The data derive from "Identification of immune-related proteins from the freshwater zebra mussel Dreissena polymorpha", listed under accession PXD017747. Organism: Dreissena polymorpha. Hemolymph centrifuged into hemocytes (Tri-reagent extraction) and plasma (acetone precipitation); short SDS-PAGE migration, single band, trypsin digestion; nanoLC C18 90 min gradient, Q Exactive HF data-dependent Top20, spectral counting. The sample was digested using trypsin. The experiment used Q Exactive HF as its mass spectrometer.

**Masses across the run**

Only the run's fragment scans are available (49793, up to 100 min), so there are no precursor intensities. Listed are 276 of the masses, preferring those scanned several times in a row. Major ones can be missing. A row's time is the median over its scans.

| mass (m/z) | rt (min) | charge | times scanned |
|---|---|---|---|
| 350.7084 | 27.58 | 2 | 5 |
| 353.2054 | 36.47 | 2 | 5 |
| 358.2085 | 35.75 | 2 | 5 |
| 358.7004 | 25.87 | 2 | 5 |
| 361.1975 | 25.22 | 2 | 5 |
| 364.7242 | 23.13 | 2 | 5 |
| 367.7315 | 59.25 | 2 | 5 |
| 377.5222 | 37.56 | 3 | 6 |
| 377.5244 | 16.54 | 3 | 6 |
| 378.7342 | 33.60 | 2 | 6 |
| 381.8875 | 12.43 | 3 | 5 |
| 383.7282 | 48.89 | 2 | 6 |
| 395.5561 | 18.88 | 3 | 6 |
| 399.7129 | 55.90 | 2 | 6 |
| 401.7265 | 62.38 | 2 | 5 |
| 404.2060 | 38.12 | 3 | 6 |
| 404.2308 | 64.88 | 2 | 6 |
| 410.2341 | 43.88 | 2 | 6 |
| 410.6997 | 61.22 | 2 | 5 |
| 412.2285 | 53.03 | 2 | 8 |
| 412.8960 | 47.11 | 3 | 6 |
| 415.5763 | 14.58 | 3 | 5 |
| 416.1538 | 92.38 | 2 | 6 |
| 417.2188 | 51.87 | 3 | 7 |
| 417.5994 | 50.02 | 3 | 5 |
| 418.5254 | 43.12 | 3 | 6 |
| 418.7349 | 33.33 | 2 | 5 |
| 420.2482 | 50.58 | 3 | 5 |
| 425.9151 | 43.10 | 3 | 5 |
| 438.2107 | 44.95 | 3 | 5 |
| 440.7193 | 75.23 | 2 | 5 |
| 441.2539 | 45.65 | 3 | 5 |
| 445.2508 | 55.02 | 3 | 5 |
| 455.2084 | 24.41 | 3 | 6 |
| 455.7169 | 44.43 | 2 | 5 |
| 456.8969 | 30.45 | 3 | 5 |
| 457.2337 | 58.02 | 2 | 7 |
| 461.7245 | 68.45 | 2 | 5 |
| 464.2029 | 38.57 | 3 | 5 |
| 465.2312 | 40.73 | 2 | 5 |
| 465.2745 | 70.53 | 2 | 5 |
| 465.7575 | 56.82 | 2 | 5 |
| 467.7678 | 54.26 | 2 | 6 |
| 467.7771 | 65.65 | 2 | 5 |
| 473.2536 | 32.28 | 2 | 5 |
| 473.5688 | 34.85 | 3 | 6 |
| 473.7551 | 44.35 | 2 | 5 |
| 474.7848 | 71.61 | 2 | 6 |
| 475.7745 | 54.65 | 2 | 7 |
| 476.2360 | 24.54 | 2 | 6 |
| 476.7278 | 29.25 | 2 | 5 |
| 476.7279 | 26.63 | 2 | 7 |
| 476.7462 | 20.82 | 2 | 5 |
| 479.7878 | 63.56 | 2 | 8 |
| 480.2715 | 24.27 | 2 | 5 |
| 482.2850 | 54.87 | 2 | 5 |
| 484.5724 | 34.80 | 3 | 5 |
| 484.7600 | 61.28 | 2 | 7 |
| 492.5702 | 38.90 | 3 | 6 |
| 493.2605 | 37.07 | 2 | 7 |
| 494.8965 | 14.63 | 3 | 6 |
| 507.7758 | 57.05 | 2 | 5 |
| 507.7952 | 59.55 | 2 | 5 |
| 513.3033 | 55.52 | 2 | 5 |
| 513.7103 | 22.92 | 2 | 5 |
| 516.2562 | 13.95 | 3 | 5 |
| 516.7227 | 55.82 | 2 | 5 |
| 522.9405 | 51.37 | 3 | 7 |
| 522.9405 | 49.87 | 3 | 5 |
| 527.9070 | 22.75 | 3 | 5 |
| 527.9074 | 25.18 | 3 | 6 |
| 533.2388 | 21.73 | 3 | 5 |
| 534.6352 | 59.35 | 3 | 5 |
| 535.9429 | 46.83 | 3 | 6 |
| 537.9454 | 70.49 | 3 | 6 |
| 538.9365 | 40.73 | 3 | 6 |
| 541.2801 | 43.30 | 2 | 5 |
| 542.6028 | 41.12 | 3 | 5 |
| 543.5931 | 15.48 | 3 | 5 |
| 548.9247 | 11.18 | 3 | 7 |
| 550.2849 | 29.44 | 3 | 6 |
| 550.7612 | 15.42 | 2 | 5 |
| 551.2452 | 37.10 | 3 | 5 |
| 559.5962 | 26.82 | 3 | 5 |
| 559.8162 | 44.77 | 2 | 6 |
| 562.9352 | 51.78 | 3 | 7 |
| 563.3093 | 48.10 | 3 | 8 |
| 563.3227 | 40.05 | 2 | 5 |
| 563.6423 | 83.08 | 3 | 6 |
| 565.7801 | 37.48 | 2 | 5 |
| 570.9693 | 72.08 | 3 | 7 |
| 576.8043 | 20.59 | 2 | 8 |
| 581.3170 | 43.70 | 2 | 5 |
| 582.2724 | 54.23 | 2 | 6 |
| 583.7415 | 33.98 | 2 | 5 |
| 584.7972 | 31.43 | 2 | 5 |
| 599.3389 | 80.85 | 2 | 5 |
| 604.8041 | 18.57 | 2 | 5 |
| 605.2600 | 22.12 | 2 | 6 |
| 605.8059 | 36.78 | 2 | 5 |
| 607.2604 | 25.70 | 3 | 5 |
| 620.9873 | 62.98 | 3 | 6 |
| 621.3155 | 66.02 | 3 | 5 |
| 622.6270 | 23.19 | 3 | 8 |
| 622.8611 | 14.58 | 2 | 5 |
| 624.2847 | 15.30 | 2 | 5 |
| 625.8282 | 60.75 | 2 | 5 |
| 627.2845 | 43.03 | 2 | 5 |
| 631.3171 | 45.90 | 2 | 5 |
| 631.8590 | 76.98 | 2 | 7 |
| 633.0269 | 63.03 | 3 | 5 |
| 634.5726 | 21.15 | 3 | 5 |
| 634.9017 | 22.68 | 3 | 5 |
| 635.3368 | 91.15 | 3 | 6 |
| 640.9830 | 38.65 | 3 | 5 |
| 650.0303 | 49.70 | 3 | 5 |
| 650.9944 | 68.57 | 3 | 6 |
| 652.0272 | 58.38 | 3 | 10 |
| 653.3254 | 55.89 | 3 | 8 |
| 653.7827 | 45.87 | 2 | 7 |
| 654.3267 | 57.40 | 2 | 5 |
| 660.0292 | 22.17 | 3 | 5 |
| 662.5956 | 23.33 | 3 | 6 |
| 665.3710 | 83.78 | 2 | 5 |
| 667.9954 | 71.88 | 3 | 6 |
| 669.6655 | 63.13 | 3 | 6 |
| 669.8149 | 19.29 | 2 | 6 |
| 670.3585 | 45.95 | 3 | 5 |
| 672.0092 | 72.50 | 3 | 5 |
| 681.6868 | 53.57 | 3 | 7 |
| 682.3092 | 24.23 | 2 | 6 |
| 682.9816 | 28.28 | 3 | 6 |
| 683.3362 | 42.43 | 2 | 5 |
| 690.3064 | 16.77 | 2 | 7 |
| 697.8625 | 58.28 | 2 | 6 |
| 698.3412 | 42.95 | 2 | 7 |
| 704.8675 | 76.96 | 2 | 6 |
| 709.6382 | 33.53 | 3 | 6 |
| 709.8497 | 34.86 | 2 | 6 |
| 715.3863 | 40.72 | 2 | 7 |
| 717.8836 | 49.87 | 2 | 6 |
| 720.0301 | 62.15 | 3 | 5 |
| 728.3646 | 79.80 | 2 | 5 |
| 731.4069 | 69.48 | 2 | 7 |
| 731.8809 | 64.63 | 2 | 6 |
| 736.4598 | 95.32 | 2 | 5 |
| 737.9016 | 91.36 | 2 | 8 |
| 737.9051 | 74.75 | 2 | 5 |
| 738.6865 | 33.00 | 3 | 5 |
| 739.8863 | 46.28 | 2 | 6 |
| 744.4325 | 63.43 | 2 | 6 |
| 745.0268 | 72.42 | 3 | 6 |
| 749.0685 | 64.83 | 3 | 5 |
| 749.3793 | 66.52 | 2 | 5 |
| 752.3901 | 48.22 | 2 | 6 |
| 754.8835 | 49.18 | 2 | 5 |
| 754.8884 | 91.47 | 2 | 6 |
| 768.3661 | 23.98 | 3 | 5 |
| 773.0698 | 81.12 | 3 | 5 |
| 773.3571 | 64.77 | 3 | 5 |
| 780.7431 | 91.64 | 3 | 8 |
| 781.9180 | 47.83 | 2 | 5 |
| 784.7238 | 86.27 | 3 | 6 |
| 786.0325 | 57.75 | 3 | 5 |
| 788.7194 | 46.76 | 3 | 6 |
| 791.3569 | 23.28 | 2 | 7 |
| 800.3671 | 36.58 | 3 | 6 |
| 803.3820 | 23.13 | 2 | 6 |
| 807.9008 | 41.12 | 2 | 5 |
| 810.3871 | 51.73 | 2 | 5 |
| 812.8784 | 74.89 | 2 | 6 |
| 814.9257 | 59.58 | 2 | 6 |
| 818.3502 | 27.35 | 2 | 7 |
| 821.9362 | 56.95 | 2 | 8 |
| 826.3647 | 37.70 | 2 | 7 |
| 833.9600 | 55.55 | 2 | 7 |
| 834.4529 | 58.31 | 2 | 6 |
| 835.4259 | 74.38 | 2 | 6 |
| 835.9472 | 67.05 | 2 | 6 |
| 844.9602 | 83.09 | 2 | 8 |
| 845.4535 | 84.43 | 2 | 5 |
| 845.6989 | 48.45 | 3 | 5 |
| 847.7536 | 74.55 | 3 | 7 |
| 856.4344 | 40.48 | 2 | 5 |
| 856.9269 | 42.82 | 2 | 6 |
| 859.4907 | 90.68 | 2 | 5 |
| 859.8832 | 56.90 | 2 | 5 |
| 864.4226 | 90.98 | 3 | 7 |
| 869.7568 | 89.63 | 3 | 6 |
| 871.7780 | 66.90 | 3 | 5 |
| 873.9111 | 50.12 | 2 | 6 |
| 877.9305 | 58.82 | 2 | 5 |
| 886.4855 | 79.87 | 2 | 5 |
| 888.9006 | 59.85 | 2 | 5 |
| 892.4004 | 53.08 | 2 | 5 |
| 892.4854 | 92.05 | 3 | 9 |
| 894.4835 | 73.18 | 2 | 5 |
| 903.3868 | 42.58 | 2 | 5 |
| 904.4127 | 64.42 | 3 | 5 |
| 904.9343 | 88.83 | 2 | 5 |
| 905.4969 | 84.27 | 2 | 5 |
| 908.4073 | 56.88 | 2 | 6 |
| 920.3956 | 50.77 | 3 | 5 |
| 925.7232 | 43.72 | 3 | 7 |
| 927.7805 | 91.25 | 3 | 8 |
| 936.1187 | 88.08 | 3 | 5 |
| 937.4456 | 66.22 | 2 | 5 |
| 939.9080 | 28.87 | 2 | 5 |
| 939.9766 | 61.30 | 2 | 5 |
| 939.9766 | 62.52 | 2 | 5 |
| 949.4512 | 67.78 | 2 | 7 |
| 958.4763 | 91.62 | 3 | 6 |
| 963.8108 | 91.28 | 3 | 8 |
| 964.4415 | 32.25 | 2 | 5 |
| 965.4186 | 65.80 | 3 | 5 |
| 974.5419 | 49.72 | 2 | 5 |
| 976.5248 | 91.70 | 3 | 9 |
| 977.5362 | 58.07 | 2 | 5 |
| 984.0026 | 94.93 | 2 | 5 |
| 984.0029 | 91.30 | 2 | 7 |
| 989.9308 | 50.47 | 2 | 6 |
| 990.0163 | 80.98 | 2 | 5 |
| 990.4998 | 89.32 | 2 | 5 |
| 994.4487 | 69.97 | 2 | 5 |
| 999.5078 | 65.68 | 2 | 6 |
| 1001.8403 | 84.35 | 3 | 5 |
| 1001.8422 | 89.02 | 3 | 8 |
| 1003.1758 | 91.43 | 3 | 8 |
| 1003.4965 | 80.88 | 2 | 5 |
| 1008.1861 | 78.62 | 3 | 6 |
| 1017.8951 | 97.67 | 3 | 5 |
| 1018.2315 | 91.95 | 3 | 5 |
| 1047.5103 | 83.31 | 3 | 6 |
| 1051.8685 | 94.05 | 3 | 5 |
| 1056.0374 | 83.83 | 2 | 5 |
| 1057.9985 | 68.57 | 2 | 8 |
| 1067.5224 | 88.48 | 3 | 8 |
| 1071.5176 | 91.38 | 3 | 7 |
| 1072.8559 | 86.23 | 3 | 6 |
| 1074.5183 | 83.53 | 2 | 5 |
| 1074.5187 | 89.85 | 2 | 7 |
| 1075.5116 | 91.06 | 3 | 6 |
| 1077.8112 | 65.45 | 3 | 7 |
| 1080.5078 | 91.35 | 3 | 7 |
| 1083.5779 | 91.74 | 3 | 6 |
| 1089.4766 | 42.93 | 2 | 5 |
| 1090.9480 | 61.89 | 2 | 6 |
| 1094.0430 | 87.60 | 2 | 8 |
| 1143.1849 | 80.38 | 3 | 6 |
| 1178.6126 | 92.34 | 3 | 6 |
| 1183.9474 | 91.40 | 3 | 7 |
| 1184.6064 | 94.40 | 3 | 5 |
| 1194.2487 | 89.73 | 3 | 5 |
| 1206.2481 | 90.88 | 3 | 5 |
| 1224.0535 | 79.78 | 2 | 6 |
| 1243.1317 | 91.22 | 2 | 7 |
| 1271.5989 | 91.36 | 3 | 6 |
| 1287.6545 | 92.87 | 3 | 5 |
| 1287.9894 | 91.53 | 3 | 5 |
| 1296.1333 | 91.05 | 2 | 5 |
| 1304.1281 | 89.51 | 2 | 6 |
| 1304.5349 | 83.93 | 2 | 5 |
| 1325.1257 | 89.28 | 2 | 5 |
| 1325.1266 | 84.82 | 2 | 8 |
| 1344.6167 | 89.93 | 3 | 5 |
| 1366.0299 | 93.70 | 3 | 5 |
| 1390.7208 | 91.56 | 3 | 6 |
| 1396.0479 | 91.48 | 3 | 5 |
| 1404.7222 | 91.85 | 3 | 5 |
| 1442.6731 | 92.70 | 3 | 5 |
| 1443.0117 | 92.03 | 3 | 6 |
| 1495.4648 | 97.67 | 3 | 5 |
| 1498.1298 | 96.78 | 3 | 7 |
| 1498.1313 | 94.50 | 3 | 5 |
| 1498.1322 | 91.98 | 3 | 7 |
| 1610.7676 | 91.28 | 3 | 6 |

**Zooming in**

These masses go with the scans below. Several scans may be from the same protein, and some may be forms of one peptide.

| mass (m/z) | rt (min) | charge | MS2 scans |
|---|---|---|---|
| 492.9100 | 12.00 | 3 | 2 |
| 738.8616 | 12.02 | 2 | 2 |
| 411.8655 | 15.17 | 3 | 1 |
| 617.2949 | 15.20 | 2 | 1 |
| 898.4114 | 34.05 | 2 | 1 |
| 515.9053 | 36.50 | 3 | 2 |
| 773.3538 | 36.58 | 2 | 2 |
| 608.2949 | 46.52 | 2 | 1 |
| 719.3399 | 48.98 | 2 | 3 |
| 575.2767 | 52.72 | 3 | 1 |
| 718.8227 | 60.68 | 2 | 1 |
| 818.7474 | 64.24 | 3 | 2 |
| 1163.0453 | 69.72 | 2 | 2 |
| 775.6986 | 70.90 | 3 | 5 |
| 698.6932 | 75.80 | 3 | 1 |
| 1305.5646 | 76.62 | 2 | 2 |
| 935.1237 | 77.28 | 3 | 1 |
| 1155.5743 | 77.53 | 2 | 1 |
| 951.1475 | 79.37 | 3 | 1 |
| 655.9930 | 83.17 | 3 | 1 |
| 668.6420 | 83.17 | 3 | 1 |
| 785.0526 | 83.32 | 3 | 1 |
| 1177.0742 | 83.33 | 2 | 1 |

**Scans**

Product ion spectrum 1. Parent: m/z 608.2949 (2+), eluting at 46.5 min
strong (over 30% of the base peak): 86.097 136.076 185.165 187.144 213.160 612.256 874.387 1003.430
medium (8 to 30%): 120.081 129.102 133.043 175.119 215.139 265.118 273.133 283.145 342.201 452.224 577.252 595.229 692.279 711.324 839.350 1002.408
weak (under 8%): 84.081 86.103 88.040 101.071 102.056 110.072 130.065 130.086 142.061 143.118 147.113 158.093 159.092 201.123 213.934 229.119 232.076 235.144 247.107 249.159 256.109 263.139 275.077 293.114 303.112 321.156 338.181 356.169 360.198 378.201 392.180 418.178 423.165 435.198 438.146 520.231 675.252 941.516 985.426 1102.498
Candidate sequences:
  LVEYVC[+57.0215]NYR (0.99)
Ion assignments: 175.119 -> y1 +R, 338.181 -> y2 +Y, 452.224 -> y3 +N, 612.256 -> y4 +C[+57.0215], 711.324 -> y5 +V, 356.169 -> y5²⁺, 874.387 -> y6 +Y, 1003.430 -> y7 +E, 1102.498 -> y8 +V, 213.160 -> b2 +LV, 342.201 -> b3 +E, 158.093 -> y1-NH3, 321.156 -> y2-NH3, 435.198 -> y3-NH3, 595.229 -> y4-NH3, 985.426 -> y7-H2O, 185.165 -> a2, 201.123 -> int VE-CO, 229.119 -> int VE, 235.144 -> int YV-CO, 263.139 -> int YV, 265.118 -> int EY-CO, 293.114 -> int EY, 392.180 -> int VEY, 438.146 -> int C[+57.0215]NY, 86.097 -> immonium L/I, 102.056 -> immonium E, 133.043 -> immonium C(cam), 136.076 -> immonium Y

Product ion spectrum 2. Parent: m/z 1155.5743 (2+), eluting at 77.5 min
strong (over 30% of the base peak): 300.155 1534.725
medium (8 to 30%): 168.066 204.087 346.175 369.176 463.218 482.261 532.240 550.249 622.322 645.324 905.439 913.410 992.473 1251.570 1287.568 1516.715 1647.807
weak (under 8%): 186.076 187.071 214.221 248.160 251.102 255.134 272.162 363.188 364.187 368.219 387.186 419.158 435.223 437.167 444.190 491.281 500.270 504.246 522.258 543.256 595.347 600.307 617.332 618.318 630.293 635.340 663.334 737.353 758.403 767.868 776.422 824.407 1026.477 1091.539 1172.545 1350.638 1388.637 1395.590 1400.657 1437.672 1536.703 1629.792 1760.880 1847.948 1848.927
Candidate sequences:
  DAIYSILPSVC[+57.0215]VSPADMKDTK (0.99)
Ion assignments: 248.160 -> y2 +TK, 363.188 -> y3 +D, 491.281 -> y4 +K, 622.322 -> y5 +M, 737.353 -> y6 +D, 905.439 -> y8 +PA, 992.473 -> y9 +S, 1091.539 -> y10 +V, 1251.570 -> y11 +C[+57.0215], 1350.638 -> y12 +V, 1437.672 -> y13 +S, 1534.725 -> y14 +P, 767.868 -> y14²⁺, 1647.807 -> y15 +L, 824.407 -> y15²⁺, 1760.880 -> y16 +I, 187.071 -> b2 +DA, 300.155 -> b3 +I, 463.218 -> b4 +Y, 550.249 -> b5 +S, 663.334 -> b6 +I, 776.422 -> b7 +L, 1516.715 -> y14-H2O, 1629.792 -> y15-H2O, 532.240 -> b5-H2O, 645.324 -> b6-H2O, 758.403 -> b7-H2O, 272.162 -> a3, 435.223 -> a4, 522.258 -> a5, 635.340 -> a6, 251.102 -> int YS, 346.175 -> int IYS-H2O, 364.187 -> int IYS, 444.190 -> int PSVC[+57.0215], 543.256 -> int PSVC[+57.0215]V, 630.293 -> int PSVC[+57.0215]VS

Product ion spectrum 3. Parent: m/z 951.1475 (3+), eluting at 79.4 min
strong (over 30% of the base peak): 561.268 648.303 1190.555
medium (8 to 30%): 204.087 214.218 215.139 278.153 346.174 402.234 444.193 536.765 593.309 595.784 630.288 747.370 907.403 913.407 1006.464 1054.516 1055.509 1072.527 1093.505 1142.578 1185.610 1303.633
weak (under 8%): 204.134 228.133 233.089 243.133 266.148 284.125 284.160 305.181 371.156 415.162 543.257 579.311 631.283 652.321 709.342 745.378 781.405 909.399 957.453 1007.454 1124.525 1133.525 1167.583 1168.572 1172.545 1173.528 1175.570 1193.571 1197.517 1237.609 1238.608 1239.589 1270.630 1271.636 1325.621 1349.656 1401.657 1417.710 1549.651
Candidate sequences:
  EISQEK[+43.0058]KDAIYSILPSVC[+57.0215]VSPADMK (0.45)
  EISQEKK[+43.0058]DAIYSILPSVC[+57.0215]VSPADMK (0.40)
Ion assignments (first sequence): 278.153 -> y2 +MK, 561.268 -> y5 +PAD, 648.303 -> y6 +S, 747.370 -> y7 +V, 907.403 -> y8 +C[+57.0215], 1006.464 -> y9 +V, 1093.505 -> y10 +S, 1190.555 -> y11 +P, 595.784 -> y11²⁺, 1303.633 -> y12 +L, 652.321 -> y12²⁺, 243.133 -> b2 +EI, 1072.527 -> b9, 536.765 -> b9²⁺, 1185.610 -> b10 +I, 593.309 -> b10²⁺, 543.257 -> y5-H2O, 630.288 -> y6-H2O, 631.283 -> y6-NH3, 1172.545 -> y11-H2O, 1173.528 -> y11-NH3, 1054.516 -> b9-H2O, 1055.509 -> b9-NH3, 1168.572 -> b10-NH3, 1417.710 -> b12-H2O, 709.342 -> b12-H2O²⁺, 215.139 -> a2, 266.148 -> int PSV-H2O, 284.125 -> int PAD, 284.160 -> int PSV, 371.156 -> int SPAD, 415.162 -> int PADM, 444.193 -> int PSVC[+57.0215]

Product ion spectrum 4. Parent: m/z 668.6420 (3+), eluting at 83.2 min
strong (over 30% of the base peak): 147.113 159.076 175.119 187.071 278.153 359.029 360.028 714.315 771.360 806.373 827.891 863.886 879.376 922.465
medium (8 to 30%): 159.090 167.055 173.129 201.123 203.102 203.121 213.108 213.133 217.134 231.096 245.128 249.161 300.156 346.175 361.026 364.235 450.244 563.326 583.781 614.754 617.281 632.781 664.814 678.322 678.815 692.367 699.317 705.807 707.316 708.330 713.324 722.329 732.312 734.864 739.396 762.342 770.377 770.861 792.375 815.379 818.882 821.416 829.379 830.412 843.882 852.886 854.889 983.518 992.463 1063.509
Candidate sequences: no peptide assigned

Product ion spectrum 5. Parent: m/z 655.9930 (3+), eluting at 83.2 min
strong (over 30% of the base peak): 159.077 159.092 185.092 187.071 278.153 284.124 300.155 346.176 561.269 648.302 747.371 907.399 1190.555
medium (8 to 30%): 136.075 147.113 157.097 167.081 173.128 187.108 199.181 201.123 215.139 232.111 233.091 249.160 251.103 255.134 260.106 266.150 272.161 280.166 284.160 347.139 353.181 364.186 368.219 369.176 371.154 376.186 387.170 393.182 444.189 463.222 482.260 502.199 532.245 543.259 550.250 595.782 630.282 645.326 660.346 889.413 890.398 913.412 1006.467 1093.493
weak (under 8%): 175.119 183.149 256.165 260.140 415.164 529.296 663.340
Against scan 2, this peptide measures about 344.18 Da lighter. Recurring here: scan 2's b2, b3, b4, b5 and b6. Moved by the same mass: that scan's y5 to 278.153 (y2 here), y6 to 393.182 (y3 here), y8 to 561.269 (y5 here), y9 to 648.302 (y6 here), y10 to 747.371 (y7 here).
Candidate sequences:
  DAIYSILPSVC[+57.0215]VSPADMK (0.99)
Ion assignments: 147.113 -> y1 +K, 278.153 -> y2 +M, 393.182 -> y3 +D, 561.269 -> y5 +PA, 648.302 -> y6 +S, 747.371 -> y7 +V, 907.399 -> y8 +C[+57.0215], 1006.467 -> y9 +V, 1093.493 -> y10 +S, 1190.555 -> y11 +P, 595.782 -> y11²⁺, 187.071 -> b2 +DA, 300.155 -> b3 +I, 463.222 -> b4 +Y, 550.250 -> b5 +S, 663.340 -> b6 +I, 543.259 -> y5-H2O, 532.245 -> b5-H2O, 645.326 -> b6-H2O, 159.077 -> a2, 272.161 -> a3, 157.097 -> int PS-CO, 167.081 -> int PS-H2O, 173.128 -> int SI-CO, 185.092 -> int PS, 187.108 -> int SV, 201.123 -> int SI, 232.111 -> int VC[+57.0215]-CO, 233.091 -> int YS-H2O, 251.103 -> int YS, 260.106 -> int VC[+57.0215], 266.150 -> int PSV-H2O, 284.124 -> int PAD, 284.160 -> int PSV, 346.176 -> int IYS-H2O, 347.139 -> int SVC[+57.0215], 364.186 -> int IYS, 371.154 -> int SPAD, 415.164 -> int PADM, 444.189 -> int PSVC[+57.0215], 136.075 -> immonium Y

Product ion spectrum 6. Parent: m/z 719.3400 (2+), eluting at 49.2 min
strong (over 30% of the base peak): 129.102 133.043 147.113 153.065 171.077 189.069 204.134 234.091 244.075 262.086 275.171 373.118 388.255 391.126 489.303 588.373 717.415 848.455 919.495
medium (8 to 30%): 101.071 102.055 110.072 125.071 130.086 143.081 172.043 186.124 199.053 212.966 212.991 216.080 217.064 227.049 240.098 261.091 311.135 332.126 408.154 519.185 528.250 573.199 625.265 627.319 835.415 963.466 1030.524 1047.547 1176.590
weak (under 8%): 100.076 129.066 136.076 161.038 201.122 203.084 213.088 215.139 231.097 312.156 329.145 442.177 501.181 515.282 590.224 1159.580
Candidate sequences:
  C[+57.0215]TEQAMEVTLAGK (0.99)
Ion assignments: 147.113 -> y1 +K, 204.134 -> y2 +G, 275.171 -> y3 +A, 388.255 -> y4 +L, 489.303 -> y5 +T, 588.373 -> y6 +V, 717.415 -> y7 +E, 848.455 -> y8 +M, 919.495 -> y9 +A, 1047.547 -> y10 +Q, 1176.590 -> y11 +E, 262.086 -> b2 +C[+57.0215]T, 391.126 -> b3 +E, 519.185 -> b4 +Q, 590.224 -> b5 +A, 129.102 -> y1-H2O, 130.086 -> y1-NH3, 186.124 -> y2-H2O, 1030.524 -> y10-NH3, 244.075 -> b2-H2O, 373.118 -> b3-H2O, 501.181 -> b4-H2O, 573.199 -> b5-NH3, 133.043 -> a1, 234.091 -> a2, 129.066 -> int AG, 201.122 -> int VT, 203.084 -> int AM, 213.088 -> int TE-H2O, 215.139 -> int TL, 231.097 -> int TE, 261.091 -> int ME, 311.135 -> int EQA-H2O, 329.145 -> int EQA, 332.126 -> int AME, 101.071 -> immonium Q, 102.055 -> immonium E

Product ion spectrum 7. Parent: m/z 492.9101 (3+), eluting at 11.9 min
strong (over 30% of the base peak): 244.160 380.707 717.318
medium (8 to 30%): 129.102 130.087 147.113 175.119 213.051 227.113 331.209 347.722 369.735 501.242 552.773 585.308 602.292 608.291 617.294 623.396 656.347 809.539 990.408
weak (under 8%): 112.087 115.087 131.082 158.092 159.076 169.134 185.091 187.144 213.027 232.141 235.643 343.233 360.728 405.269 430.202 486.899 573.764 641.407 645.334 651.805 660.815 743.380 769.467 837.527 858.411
Candidate sequences:
  SREGATDSADRVGR (0.99)
Ion assignments: 175.119 -> y1 +R, 232.141 -> y2 +G, 331.209 -> y3 +V, 244.160 -> y4²⁺ +R, 380.707 -> y7²⁺ +SAD, 552.773 -> y11²⁺, 617.294 -> y12²⁺ +E, 430.202 -> b4, 501.242 -> b5 +A, 602.292 -> b6 +T, 717.318 -> b7 +D, 990.408 -> b10 +SAD, 573.764 -> b11²⁺ +R, 651.805 -> b13²⁺ +VG, 158.092 -> y1-NH3, 235.643 -> y4-NH3²⁺, 585.308 -> y5-NH3, 656.347 -> y6-NH3, 743.380 -> y7-NH3, 858.411 -> y8-NH3, 608.291 -> y12-H2O²⁺, 227.113 -> b2-NH3, 131.082 -> int SA-CO, 159.076 -> int SA, 112.087 -> immonium R-NH3

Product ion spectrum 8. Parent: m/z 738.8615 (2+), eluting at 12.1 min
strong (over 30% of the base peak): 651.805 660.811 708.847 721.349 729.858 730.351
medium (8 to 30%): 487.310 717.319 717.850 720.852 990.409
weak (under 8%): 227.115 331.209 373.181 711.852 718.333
The same neutral mass as scan 7, in a different charge state and at about the same time. The peaks in common include that scan's b7, b10, b13²⁺ and y3.
Candidate sequences:
  SREGATDSADRVGR (0.90)
Ion assignments: 331.209 -> y3 +VGR, 487.310 -> y4 +R, 373.181 -> b3 +SRE, 717.319 -> b7, 990.409 -> b10 +SAD, 651.805 -> b13²⁺ +RVG, 227.115 -> b2-NH3, 729.858 -> p-H2O²⁺, 730.351 -> p-NH3²⁺

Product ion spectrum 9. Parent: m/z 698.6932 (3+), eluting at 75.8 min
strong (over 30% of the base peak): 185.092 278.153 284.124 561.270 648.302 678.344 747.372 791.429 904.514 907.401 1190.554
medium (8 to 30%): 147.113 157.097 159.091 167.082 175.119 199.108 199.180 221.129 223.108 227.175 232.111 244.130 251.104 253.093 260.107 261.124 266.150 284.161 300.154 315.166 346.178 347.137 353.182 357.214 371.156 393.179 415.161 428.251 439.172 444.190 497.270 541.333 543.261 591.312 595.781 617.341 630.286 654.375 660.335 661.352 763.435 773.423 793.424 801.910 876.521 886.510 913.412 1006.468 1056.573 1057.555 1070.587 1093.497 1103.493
Compared with scan 5, this peptide measures about 128.10 Da heavier. Recurring here: that scan's y5, y6, y7, y8, y9, y10, y11 and y11²⁺. Shifted by that mass: scan 5's b2 to 315.166 (b3 here), b3 to 428.251 (b4 here), b4 to 591.312 (b5 here), b5 to 678.344 (b6 here), b6 to 791.429 (b7 here).
Candidate sequences:
  KDAIYSILPSVC[+57.0215]VSPADMK (0.99)
Ion assignments: 147.113 -> y1 +K, 278.153 -> y2 +M, 393.179 -> y3 +D, 561.270 -> y5 +PA, 648.302 -> y6 +S, 747.372 -> y7 +V, 907.401 -> y8 +C[+57.0215], 1006.468 -> y9 +V, 1093.497 -> y10 +S, 1190.554 -> y11 +P, 595.781 -> y11²⁺, 244.130 -> b2 +KD, 315.166 -> b3 +A, 428.251 -> b4 +I, 591.312 -> b5 +Y, 678.344 -> b6 +S, 791.429 -> b7 +I, 904.514 -> b8 +L, 261.124 -> y2-NH3, 543.261 -> y5-H2O, 630.286 -> y6-H2O, 660.335 -> b6-H2O, 773.423 -> b7-H2O, 886.510 -> b8-H2O, 1070.587 -> b10-H2O, 763.435 -> a7, 876.521 -> a8, 157.097 -> int PS-CO, 167.082 -> int PS-H2O, 185.092 -> int PS, 199.180 -> int IL-CO, 223.108 -> int YS-CO, 227.175 -> int IL, 232.111 -> int VC[+57.0215]-CO, 251.104 -> int YS, 260.107 -> int VC[+57.0215], 266.150 -> int PSV-H2O, 284.124 -> int PAD, 284.161 -> int PSV, 300.154 -> int DAI, 347.137 -> int SVC[+57.0215], 371.156 -> int SPAD, 444.190 -> int PSVC[+57.0215]

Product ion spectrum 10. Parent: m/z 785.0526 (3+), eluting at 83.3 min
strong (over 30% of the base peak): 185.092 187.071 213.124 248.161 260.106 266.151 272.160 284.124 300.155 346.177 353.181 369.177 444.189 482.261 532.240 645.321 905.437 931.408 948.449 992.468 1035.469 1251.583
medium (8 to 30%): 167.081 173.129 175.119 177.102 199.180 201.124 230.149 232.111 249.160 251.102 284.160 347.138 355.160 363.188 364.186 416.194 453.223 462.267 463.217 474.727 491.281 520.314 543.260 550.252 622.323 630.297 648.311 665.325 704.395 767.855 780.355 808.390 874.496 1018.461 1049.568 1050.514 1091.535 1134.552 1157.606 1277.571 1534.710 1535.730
Candidate sequences: unknown

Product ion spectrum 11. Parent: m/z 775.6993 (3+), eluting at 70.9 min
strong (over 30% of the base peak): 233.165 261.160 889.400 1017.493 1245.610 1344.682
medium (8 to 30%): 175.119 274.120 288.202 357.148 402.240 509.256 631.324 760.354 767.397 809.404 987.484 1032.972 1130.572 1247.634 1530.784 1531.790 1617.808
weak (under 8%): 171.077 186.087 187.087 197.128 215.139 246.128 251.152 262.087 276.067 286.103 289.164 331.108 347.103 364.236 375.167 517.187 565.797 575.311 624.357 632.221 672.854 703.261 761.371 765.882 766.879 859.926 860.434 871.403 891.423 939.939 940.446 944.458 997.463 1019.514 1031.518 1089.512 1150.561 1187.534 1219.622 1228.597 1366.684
Candidate sequences:
  FLADC[+57.0215]TSWVDIKEENDLNR (0.99)
Ion assignments: 175.119 -> y1 +R, 289.164 -> y2 +N, 402.240 -> y3 +L, 631.324 -> y5 +ND, 760.354 -> y6 +E, 889.400 -> y7 +E, 1017.493 -> y8 +K, 509.256 -> y8²⁺, 1130.572 -> y9 +I, 565.797 -> y9²⁺, 1245.610 -> y10 +D, 1344.682 -> y11 +V, 672.854 -> y11²⁺, 1530.784 -> y12 +W, 765.882 -> y12²⁺, 1617.808 -> y13 +S, 809.404 -> y13²⁺, 859.926 -> y14²⁺ +T, 939.939 -> y15²⁺ +C[+57.0215], 997.463 -> y16²⁺ +D, 1032.972 -> y17²⁺ +A, 1089.512 -> y18²⁺ +L, 261.160 -> b2 +FL, 871.403 -> y7-H2O, 1228.597 -> y10-NH3, 233.165 -> a2, 262.087 -> int C[+57.0215]T, 274.120 -> int SW, 276.067 -> int DC[+57.0215], 347.103 -> int ADC[+57.0215], 375.167 -> int TSW, 860.434 -> y14²⁺+i, 940.446 -> y15²⁺+i, 1531.790 -> y12+i

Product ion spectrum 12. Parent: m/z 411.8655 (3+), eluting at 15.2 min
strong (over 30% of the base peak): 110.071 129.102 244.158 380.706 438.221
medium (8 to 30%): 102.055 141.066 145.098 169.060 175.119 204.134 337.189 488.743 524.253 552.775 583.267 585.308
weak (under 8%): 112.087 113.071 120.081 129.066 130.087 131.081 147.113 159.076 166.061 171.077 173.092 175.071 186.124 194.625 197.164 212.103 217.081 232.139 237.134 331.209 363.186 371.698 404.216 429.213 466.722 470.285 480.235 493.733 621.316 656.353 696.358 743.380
Relative to scan 7, the neutral mass is about 243.13 Da lighter. Shared peaks include scan 7's y1, y2, y3, y4²⁺, y7²⁺ and y11²⁺.
Candidate sequences:
  EGATDSADRVGR (0.99)
Ion assignments: 175.119 -> y1 +R, 232.139 -> y2 +G, 331.209 -> y3 +V, 244.158 -> y4²⁺ +R, 337.189 -> y6²⁺ +AD, 380.706 -> y7²⁺ +S, 438.221 -> y8²⁺ +D, 488.743 -> y9²⁺ +T, 552.775 -> y11²⁺ +GA, 470.285 -> y4-NH3, 585.308 -> y5-NH3, 656.353 -> y6-NH3, 743.380 -> y7-NH3, 371.698 -> y7-H2O²⁺, 429.213 -> y8-H2O²⁺, 480.235 -> y9-NH3²⁺, 169.060 -> b2-H2O, 102.055 -> a1, 159.076 -> a2, 129.066 -> int GA, 145.098 -> int AT-CO, 173.092 -> int AT, 217.081 -> int TD, 112.087 -> immonium R-NH3

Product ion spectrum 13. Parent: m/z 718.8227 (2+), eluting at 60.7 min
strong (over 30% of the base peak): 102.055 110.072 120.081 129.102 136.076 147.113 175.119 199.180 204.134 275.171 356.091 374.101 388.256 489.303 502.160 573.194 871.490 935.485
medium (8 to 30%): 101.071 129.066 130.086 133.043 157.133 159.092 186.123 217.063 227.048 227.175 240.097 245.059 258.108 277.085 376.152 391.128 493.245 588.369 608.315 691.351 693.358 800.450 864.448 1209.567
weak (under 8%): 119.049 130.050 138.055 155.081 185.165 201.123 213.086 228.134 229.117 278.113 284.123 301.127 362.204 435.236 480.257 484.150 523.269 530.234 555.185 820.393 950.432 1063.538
Against scan 6, the neutral mass is about 1.03 Da lighter. Recurring here: that scan's y1, y2, y3, y4, y5 and y6.
Candidate sequences:
  C[+39.9949]TEQAM[+15.9949]EVTLAGK (0.75)
Ion assignments: 147.113 -> y1 +K, 204.134 -> y2 +G, 275.171 -> y3 +A, 388.256 -> y4 +L, 489.303 -> y5 +T, 588.369 -> y6 +V, 864.448 -> y8 +M[+15.9949]E, 935.485 -> y9 +A, 1063.538 -> y10 +Q, 245.059 -> b2 +C[+39.9949]T, 374.101 -> b3 +E, 502.160 -> b4 +Q, 573.194 -> b5 +A, 129.102 -> y1-H2O, 130.086 -> y1-NH3, 186.123 -> y2-H2O, 800.450 -> y8-CH4SO, 871.490 -> y9-CH4SO, 523.269 -> y10-H2O²⁺, 227.048 -> b2-H2O, 356.091 -> b3-H2O, 484.150 -> b4-H2O, 555.185 -> b5-H2O, 217.063 -> a2, 129.066 -> int AG, 201.123 -> int VT, 229.117 -> int EV, 240.097 -> int EQ-H2O, 258.108 -> int EQ, 277.085 -> int M[+15.9949]E, 376.152 -> int M[+15.9949]EV, 101.071 -> immonium Q, 102.055 -> immonium E

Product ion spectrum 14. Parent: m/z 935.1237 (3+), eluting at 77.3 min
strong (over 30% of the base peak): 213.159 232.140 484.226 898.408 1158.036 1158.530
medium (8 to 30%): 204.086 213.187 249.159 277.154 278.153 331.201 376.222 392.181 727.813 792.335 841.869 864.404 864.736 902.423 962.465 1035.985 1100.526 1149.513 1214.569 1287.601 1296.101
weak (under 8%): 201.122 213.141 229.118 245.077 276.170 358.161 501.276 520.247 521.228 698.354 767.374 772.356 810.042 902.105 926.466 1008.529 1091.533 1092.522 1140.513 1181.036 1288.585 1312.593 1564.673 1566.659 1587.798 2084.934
Candidate sequences:
  VLYIDEFKLVEYVC[+57.0215]NYRDHDGR (0.99)
Ion assignments: 232.140 -> y2 +GR, 484.226 -> y4 +HD, 727.813 -> y11²⁺, 792.335 -> y12²⁺ +E, 841.869 -> y13²⁺ +V, 898.408 -> y14²⁺ +L, 962.465 -> y15²⁺ +K, 1035.985 -> y16²⁺ +F, 1100.526 -> y17²⁺ +E, 1158.036 -> y18²⁺ +D, 1214.569 -> y19²⁺ +I, 1296.101 -> y20²⁺ +Y, 864.404 -> y20³⁺, 213.159 -> b2 +VL, 376.222 -> b3 +Y, 1008.529 -> b8, 1149.513 -> y18-NH3²⁺, 1287.601 -> y20-NH3²⁺, 201.122 -> int ID-CO, 229.118 -> int ID, 245.077 -> int DE, 249.159 -> int LY-CO, 276.170 -> int FK, 277.154 -> int LY, 358.161 -> int IDE, 392.181 -> int YID, 864.736 -> y20³⁺+i, 1158.530 -> y18²⁺+i

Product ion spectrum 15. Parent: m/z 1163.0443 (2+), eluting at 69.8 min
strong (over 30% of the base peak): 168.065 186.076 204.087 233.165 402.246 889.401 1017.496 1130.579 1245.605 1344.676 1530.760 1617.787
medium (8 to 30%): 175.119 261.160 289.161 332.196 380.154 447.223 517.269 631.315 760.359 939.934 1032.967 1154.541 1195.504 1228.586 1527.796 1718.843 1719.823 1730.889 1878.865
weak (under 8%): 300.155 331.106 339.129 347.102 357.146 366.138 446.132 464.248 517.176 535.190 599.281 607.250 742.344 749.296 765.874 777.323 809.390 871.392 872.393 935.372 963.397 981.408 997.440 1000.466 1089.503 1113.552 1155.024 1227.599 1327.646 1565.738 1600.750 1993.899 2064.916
Same neutral mass as scan 11, at another charge. The peaks in common include that scan's y11, y12, y12²⁺, y13, y13²⁺, y15²⁺, y17²⁺ and y18²⁺.
Candidate sequences:
  FLADC[+57.0215]TSWVDIKEENDLNR (0.99)
Ion assignments: 175.119 -> y1 +R, 289.161 -> y2 +N, 402.246 -> y3 +L, 517.269 -> y4 +D, 631.315 -> y5 +N, 760.359 -> y6 +E, 889.401 -> y7 +E, 1017.496 -> y8 +K, 1130.579 -> y9 +I, 1245.605 -> y10 +D, 1344.676 -> y11 +V, 1530.760 -> y12 +W, 765.874 -> y12²⁺, 1617.787 -> y13 +S, 809.390 -> y13²⁺, 1718.843 -> y14 +T, 1878.865 -> y15 +C[+57.0215], 939.934 -> y15²⁺, 1993.899 -> y16 +D, 997.440 -> y16²⁺, 2064.916 -> y17 +A, 1032.967 -> y17²⁺, 1089.503 -> y18²⁺ +L, 261.160 -> b2 +FL, 332.196 -> b3 +A, 447.223 -> b4 +D, 607.250 -> b5 +C[+57.0215], 981.408 -> b8 +TSW, 1195.504 -> b10 +VD, 1565.738 -> b13 +IKE, 742.344 -> y6-H2O, 871.392 -> y7-H2O, 1000.466 -> y8-NH3, 1113.552 -> y9-NH3, 1227.599 -> y10-H2O, 1228.586 -> y10-NH3, 1327.646 -> y11-NH3, 1600.750 -> y13-NH3, 777.323 -> b7-H2O, 963.397 -> b8-H2O, 233.165 -> a2, 1154.541 -> p-NH3²⁺, 300.155 -> int LAD, 347.102 -> int ADC[+57.0215], 872.393 -> y7-H2O+i

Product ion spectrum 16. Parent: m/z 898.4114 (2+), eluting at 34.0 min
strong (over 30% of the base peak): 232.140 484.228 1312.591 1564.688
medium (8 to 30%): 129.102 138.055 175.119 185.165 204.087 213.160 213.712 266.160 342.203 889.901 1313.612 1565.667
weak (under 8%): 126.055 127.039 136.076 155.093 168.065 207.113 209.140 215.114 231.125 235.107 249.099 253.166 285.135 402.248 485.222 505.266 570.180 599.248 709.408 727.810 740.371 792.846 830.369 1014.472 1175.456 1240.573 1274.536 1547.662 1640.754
Relative to scan 1, this peptide measures about 580.23 Da heavier. Recurring here: scan 1's b2, b3 and y1.
Candidate sequences:
  LVEYVC[+57.0215]NYRDHDGR (0.99)
Ion assignments: 175.119 -> y1 +R, 232.140 -> y2 +G, 484.228 -> y4 +HD, 599.248 -> y5 +D, 727.810 -> y11²⁺, 213.160 -> b2 +LV, 342.203 -> b3 +E, 505.266 -> b4 +Y, 1312.591 -> b10, 1564.688 -> b12 +HD, 215.114 -> y2-NH3, 1175.456 -> y9-NH3, 1274.536 -> y10-NH3, 1565.667 -> y12-H2O, 1547.662 -> b12-NH3, 185.165 -> a2, 889.901 -> p-NH3²⁺, 136.076 -> immonium Y

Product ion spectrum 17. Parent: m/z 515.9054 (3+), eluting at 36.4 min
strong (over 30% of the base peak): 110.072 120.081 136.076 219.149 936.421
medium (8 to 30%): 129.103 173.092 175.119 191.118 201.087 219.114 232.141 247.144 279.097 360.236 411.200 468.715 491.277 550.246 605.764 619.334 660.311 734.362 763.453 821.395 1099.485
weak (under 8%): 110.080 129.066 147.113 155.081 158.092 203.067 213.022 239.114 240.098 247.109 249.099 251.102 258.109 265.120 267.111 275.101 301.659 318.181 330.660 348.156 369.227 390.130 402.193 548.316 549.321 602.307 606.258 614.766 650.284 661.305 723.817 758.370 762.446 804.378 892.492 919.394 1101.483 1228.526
Candidate sequences:
  VFAEYDSDQMKGR (0.99)
Ion assignments: 175.119 -> y1 +R, 232.141 -> y2 +G, 360.236 -> y3 +K, 491.277 -> y4 +M, 619.334 -> y5 +Q, 734.362 -> y6 +D, 821.395 -> y7 +S, 411.200 -> y7²⁺, 936.421 -> y8 +D, 468.715 -> y8²⁺, 1099.485 -> y9 +Y, 550.246 -> y9²⁺, 1228.526 -> y10 +E, 614.766 -> y10²⁺, 650.284 -> y11²⁺ +A, 723.817 -> y12²⁺ +F, 247.144 -> b2 +VF, 318.181 -> b3 +A, 158.092 -> y1-NH3, 602.307 -> y5-NH3, 301.659 -> y5-NH3²⁺, 402.193 -> y7-H2O²⁺, 919.394 -> y8-NH3, 605.764 -> y10-H2O²⁺, 606.258 -> y10-NH3²⁺, 219.149 -> a2, 173.092 -> int AE-CO, 191.118 -> int FA-CO, 201.087 -> int AE, 203.067 -> int DS, 219.114 -> int FA, 251.102 -> int YD-CO, 279.097 -> int YD, 348.156 -> int FAE, 120.081 -> immonium F, 136.076 -> immonium Y

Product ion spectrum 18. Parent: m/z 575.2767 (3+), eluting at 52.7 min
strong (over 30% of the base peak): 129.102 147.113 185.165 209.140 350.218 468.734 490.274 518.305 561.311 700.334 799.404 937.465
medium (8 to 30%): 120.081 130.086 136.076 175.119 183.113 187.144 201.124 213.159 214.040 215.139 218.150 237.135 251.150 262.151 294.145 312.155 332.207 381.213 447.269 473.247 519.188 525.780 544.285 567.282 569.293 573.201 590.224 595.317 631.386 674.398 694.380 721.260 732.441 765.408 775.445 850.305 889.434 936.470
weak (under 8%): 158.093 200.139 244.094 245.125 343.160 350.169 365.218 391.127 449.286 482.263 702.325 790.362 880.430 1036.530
Against scan 6, this peptide measures about 286.14 Da heavier. Shared peaks include that scan's b3, b4 and b5. Moved by the same mass: scan 6's y2 to 490.274 (y4 here), y3 to 561.311 (y5 here), y4 to 674.398 (y6 here), y5 to 775.445 (y7 here).
Candidate sequences:
  C[+57.0215]TEQAMEVTLAGK[+43.0058]SR (0.90)
Ion assignments: 175.119 -> y1 +R, 262.151 -> y2 +S, 490.274 -> y4 +GK[+43.0058], 561.311 -> y5 +A, 674.398 -> y6 +L, 775.445 -> y7 +T, 391.127 -> b3 +C[+57.0215]TE, 519.188 -> b4 +Q, 590.224 -> b5 +A, 721.260 -> b6 +M, 850.305 -> b7 +E, 158.093 -> y1-NH3, 245.125 -> y2-NH3, 473.247 -> y4-NH3, 544.285 -> y5-NH3, 573.201 -> b5-NH3

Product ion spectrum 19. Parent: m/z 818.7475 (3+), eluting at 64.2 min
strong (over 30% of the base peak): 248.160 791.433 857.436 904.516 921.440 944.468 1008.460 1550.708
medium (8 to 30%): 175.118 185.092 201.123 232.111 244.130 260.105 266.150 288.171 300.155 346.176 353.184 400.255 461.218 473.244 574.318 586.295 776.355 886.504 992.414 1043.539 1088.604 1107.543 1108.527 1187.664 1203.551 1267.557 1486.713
Relative to scan 9, this peptide measures about 360.16 Da heavier. The peaks in common include that scan's b2, b7 and b8. Moved by the same mass: that scan's y5 to 921.440 (y8 here), y6 to 1008.460 (y9 here), y7 to 1107.543 (y10 here), y8 to 1267.557 (y11 here), y11 to 1550.708 (y14 here).
Candidate sequences:
  KDAIYSILPSVC[+57.0215]VSPADM[+15.9949]KDTK (0.90)
Ion assignments: 248.160 -> y2 +TK, 921.440 -> y8, 461.218 -> y8²⁺, 1008.460 -> y9 +S, 1107.543 -> y10 +V, 1267.557 -> y11 +C[+57.0215], 1550.708 -> y14 +PSV, 244.130 -> b2 +KD, 791.433 -> b7, 904.516 -> b8 +L, 1088.604 -> b10 +PS, 1187.664 -> b11 +V, 574.318 -> y5-CH4SO, 857.436 -> y8-CH4SO, 944.468 -> y9-CH4SO, 1043.539 -> y10-CH4SO, 1486.713 -> y14-CH4SO, 886.504 -> b8-H2O, 185.092 -> int PS, 201.123 -> int SI, 232.111 -> int VC[+57.0215]-CO, 260.105 -> int VC[+57.0215], 300.155 -> int DAI

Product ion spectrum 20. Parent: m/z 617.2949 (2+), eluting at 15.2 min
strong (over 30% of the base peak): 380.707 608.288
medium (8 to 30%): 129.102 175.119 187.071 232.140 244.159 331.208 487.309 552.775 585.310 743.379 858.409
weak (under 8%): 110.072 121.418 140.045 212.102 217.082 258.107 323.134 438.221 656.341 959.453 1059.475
Same neutral mass as scan 12, in a different charge state and at about the same time. Shared peaks include scan 12's y1, y2, y3, y7²⁺, y8²⁺ and y11²⁺.
Candidate sequences:
  EGATDSADRVGR (0.99)
Ion assignments: 175.119 -> y1 +R, 232.140 -> y2 +G, 331.208 -> y3 +V, 487.309 -> y4 +R, 380.707 -> y7²⁺ +SAD, 438.221 -> y8²⁺ +D, 552.775 -> y11²⁺ +GAT, 187.071 -> b2 +EG, 258.107 -> b3 +A, 1059.475 -> b11, 585.310 -> y5-NH3, 656.341 -> y6-NH3, 743.379 -> y7-NH3, 858.409 -> y8-NH3, 959.453 -> y9-NH3, 608.288 -> p-H2O²⁺, 217.082 -> int TD

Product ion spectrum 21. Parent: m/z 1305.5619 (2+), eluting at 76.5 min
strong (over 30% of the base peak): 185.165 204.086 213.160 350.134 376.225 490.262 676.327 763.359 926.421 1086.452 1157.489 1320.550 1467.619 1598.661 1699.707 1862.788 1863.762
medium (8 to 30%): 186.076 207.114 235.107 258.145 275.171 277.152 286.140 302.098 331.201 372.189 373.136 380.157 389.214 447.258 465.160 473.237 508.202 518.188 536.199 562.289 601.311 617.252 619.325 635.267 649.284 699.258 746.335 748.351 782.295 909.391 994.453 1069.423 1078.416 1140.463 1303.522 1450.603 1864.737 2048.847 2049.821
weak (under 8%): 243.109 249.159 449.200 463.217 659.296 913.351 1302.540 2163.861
Candidate sequences:
  VIYADGEYTMFYAC[+57.0215]YSGETNQK (0.99)
Ion assignments: 275.171 -> y2 +QK, 389.214 -> y3 +N, 490.262 -> y4 +T, 676.327 -> y6 +GE, 763.359 -> y7 +S, 926.421 -> y8 +Y, 1086.452 -> y9 +C[+57.0215], 1157.489 -> y10 +A, 1320.550 -> y11 +Y, 1467.619 -> y12 +F, 1598.661 -> y13 +M, 1699.707 -> y14 +T, 2048.847 -> y17 +GEY, 2163.861 -> y18 +D, 213.160 -> b2 +VI, 376.225 -> b3 +Y, 447.258 -> b4 +A, 562.289 -> b5 +D, 748.351 -> b7 +GE, 258.145 -> y2-NH3, 372.189 -> y3-NH3, 473.237 -> y4-NH3, 659.296 -> y6-NH3, 746.335 -> y7-NH3, 909.391 -> y8-NH3, 1069.423 -> y9-NH3, 1140.463 -> y10-NH3, 1302.540 -> y11-H2O, 1303.522 -> y11-NH3, 1450.603 -> y12-NH3, 994.453 -> b9-H2O, 185.165 -> a2, 207.114 -> int YA-CO, 235.107 -> int YA, 243.109 -> int NQ, 302.098 -> int DGE, 350.134 -> int YAD, 373.136 -> int ADGE, 463.217 -> int IYAD, 465.160 -> int DGEY

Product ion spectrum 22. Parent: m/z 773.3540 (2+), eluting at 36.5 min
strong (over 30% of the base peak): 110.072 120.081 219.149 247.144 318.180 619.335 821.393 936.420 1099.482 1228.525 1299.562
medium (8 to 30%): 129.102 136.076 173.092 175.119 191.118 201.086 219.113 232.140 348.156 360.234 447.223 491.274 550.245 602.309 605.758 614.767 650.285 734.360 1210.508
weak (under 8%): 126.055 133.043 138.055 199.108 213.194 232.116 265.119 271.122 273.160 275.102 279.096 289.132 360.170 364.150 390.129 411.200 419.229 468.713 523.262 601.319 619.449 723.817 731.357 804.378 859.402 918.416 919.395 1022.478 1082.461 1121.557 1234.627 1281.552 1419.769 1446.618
The same neutral mass as scan 17, in a different charge state and at about the same time. Shared peaks include scan 17's y8, y8²⁺, y9, y9²⁺, y10, y10²⁺, y11²⁺ and y12²⁺.
Candidate sequences:
  VFAEYDSDQMKGR (0.99)
Ion assignments: 175.119 -> y1 +R, 232.140 -> y2 +G, 360.234 -> y3 +K, 491.274 -> y4 +M, 619.335 -> y5 +Q, 734.360 -> y6 +D, 821.393 -> y7 +S, 411.200 -> y7²⁺, 936.420 -> y8 +D, 468.713 -> y8²⁺, 1099.482 -> y9 +Y, 550.245 -> y9²⁺, 1228.525 -> y10 +E, 614.767 -> y10²⁺, 1299.562 -> y11 +A, 650.285 -> y11²⁺, 1446.618 -> y12 +F, 723.817 -> y12²⁺, 247.144 -> b2 +VF, 318.180 -> b3 +A, 447.223 -> b4 +E, 602.309 -> y5-NH3, 918.416 -> y8-H2O, 919.395 -> y8-NH3, 1082.461 -> y9-NH3, 1210.508 -> y10-H2O, 605.758 -> y10-H2O²⁺, 1281.552 -> y11-H2O, 219.149 -> a2, 419.229 -> a4, 173.092 -> int AE-CO, 191.118 -> int FA-CO, 201.086 -> int AE, 219.113 -> int FA, 279.096 -> int YD, 348.156 -> int FAE, 364.150 -> int AEY, 120.081 -> immonium F, 136.076 -> immonium Y

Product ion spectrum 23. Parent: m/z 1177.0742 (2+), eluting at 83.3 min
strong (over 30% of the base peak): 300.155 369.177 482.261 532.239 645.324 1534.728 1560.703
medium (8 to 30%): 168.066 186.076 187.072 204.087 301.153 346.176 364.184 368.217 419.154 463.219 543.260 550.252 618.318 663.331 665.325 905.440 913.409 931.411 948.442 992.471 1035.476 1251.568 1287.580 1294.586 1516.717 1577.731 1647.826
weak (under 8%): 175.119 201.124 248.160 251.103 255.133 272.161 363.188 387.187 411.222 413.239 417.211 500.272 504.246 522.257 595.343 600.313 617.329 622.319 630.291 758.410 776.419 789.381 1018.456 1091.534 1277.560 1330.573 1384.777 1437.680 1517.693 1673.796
Candidate sequences: no reliable match

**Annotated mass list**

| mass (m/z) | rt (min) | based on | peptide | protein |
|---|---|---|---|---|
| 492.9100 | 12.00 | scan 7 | SREGATDSADRVGR | Uncharacterized protein (A0A9D4J1D9) |
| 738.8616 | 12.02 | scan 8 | SREGATDSADRVGR | Uncharacterized protein (A0A9D4J1D9) |
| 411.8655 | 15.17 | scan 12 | EGATDSADRVGR | Uncharacterized protein (A0A9D4J1D9) |
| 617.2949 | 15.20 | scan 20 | EGATDSADRVGR | Uncharacterized protein (A0A9D4J1D9) |
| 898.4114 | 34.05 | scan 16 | LVEYVC[+57.0215]NYRDHDGR | Uncharacterized protein (A0A9D4J1D9) |
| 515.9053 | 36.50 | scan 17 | VFAEYDSDQMKGR | Uncharacterized protein (A0A9D4J1D9) |
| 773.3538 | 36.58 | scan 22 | VFAEYDSDQMKGR | Uncharacterized protein (A0A9D4J1D9) |
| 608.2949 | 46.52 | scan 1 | LVEYVC[+57.0215]NYR | Uncharacterized protein (A0A9D4J1D9) |
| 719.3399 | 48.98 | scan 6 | C[+57.0215]TEQAMEVTLAGK | Uncharacterized protein (A0A9D4J1D9) |
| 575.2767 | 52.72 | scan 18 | C[+57.0215]TEQAMEVTLAGK[+43.0058]SR | Uncharacterized protein (A0A9D4J1D9) |
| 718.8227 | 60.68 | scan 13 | C[+39.9949]TEQAM[+15.9949]EVTLAGK (uncertain) | Uncharacterized protein (A0A9D4J1D9), if the peptide is right |
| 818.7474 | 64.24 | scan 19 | KDAIYSILPSVC[+57.0215]VSPADM[+15.9949]KDTK | Uncharacterized protein (A0A9D4J1D9) |
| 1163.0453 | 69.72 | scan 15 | FLADC[+57.0215]TSWVDIKEENDLNR | Uncharacterized protein (A0A9D4J1D9) |
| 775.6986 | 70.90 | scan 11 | FLADC[+57.0215]TSWVDIKEENDLNR | Uncharacterized protein (A0A9D4J1D9) |
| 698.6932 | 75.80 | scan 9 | KDAIYSILPSVC[+57.0215]VSPADMK | Uncharacterized protein (A0A9D4J1D9) |
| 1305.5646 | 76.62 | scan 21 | VIYADGEYTMFYAC[+57.0215]YSGETNQK | Uncharacterized protein (A0A9D4J1D9) |
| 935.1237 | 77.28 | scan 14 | VLYIDEFKLVEYVC[+57.0215]NYRDHDGR | Uncharacterized protein (A0A9D4J1D9) |
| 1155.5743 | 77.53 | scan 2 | DAIYSILPSVC[+57.0215]VSPADMKDTK | Uncharacterized protein (A0A9D4J1D9) |
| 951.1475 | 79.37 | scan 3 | EISQEK[+43.0058]KDAIYSILPSVC[+57.0215]VSPADMK (site uncertain) | Uncharacterized protein (A0A9D4J1D9) |
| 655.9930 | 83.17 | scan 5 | DAIYSILPSVC[+57.0215]VSPADMK | Uncharacterized protein (A0A9D4J1D9) |
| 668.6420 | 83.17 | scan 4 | not assigned | - |
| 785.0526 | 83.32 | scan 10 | not assigned | - |
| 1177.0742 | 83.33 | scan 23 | not assigned | - |

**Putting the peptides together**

- Scans 1, 2, 3, 5, 6, 7, 8, 9, 11, 12, 14, 15, 16, 17, 18, 19, 20, 21 and 22: 15 peptides of Uncharacterized protein (DPMN_145644, A0A9D4J1D9). These scans cover residues 333-346, 361-444, 452-464 and 558-579 of its 667 residues. Scan 13 may belong here too.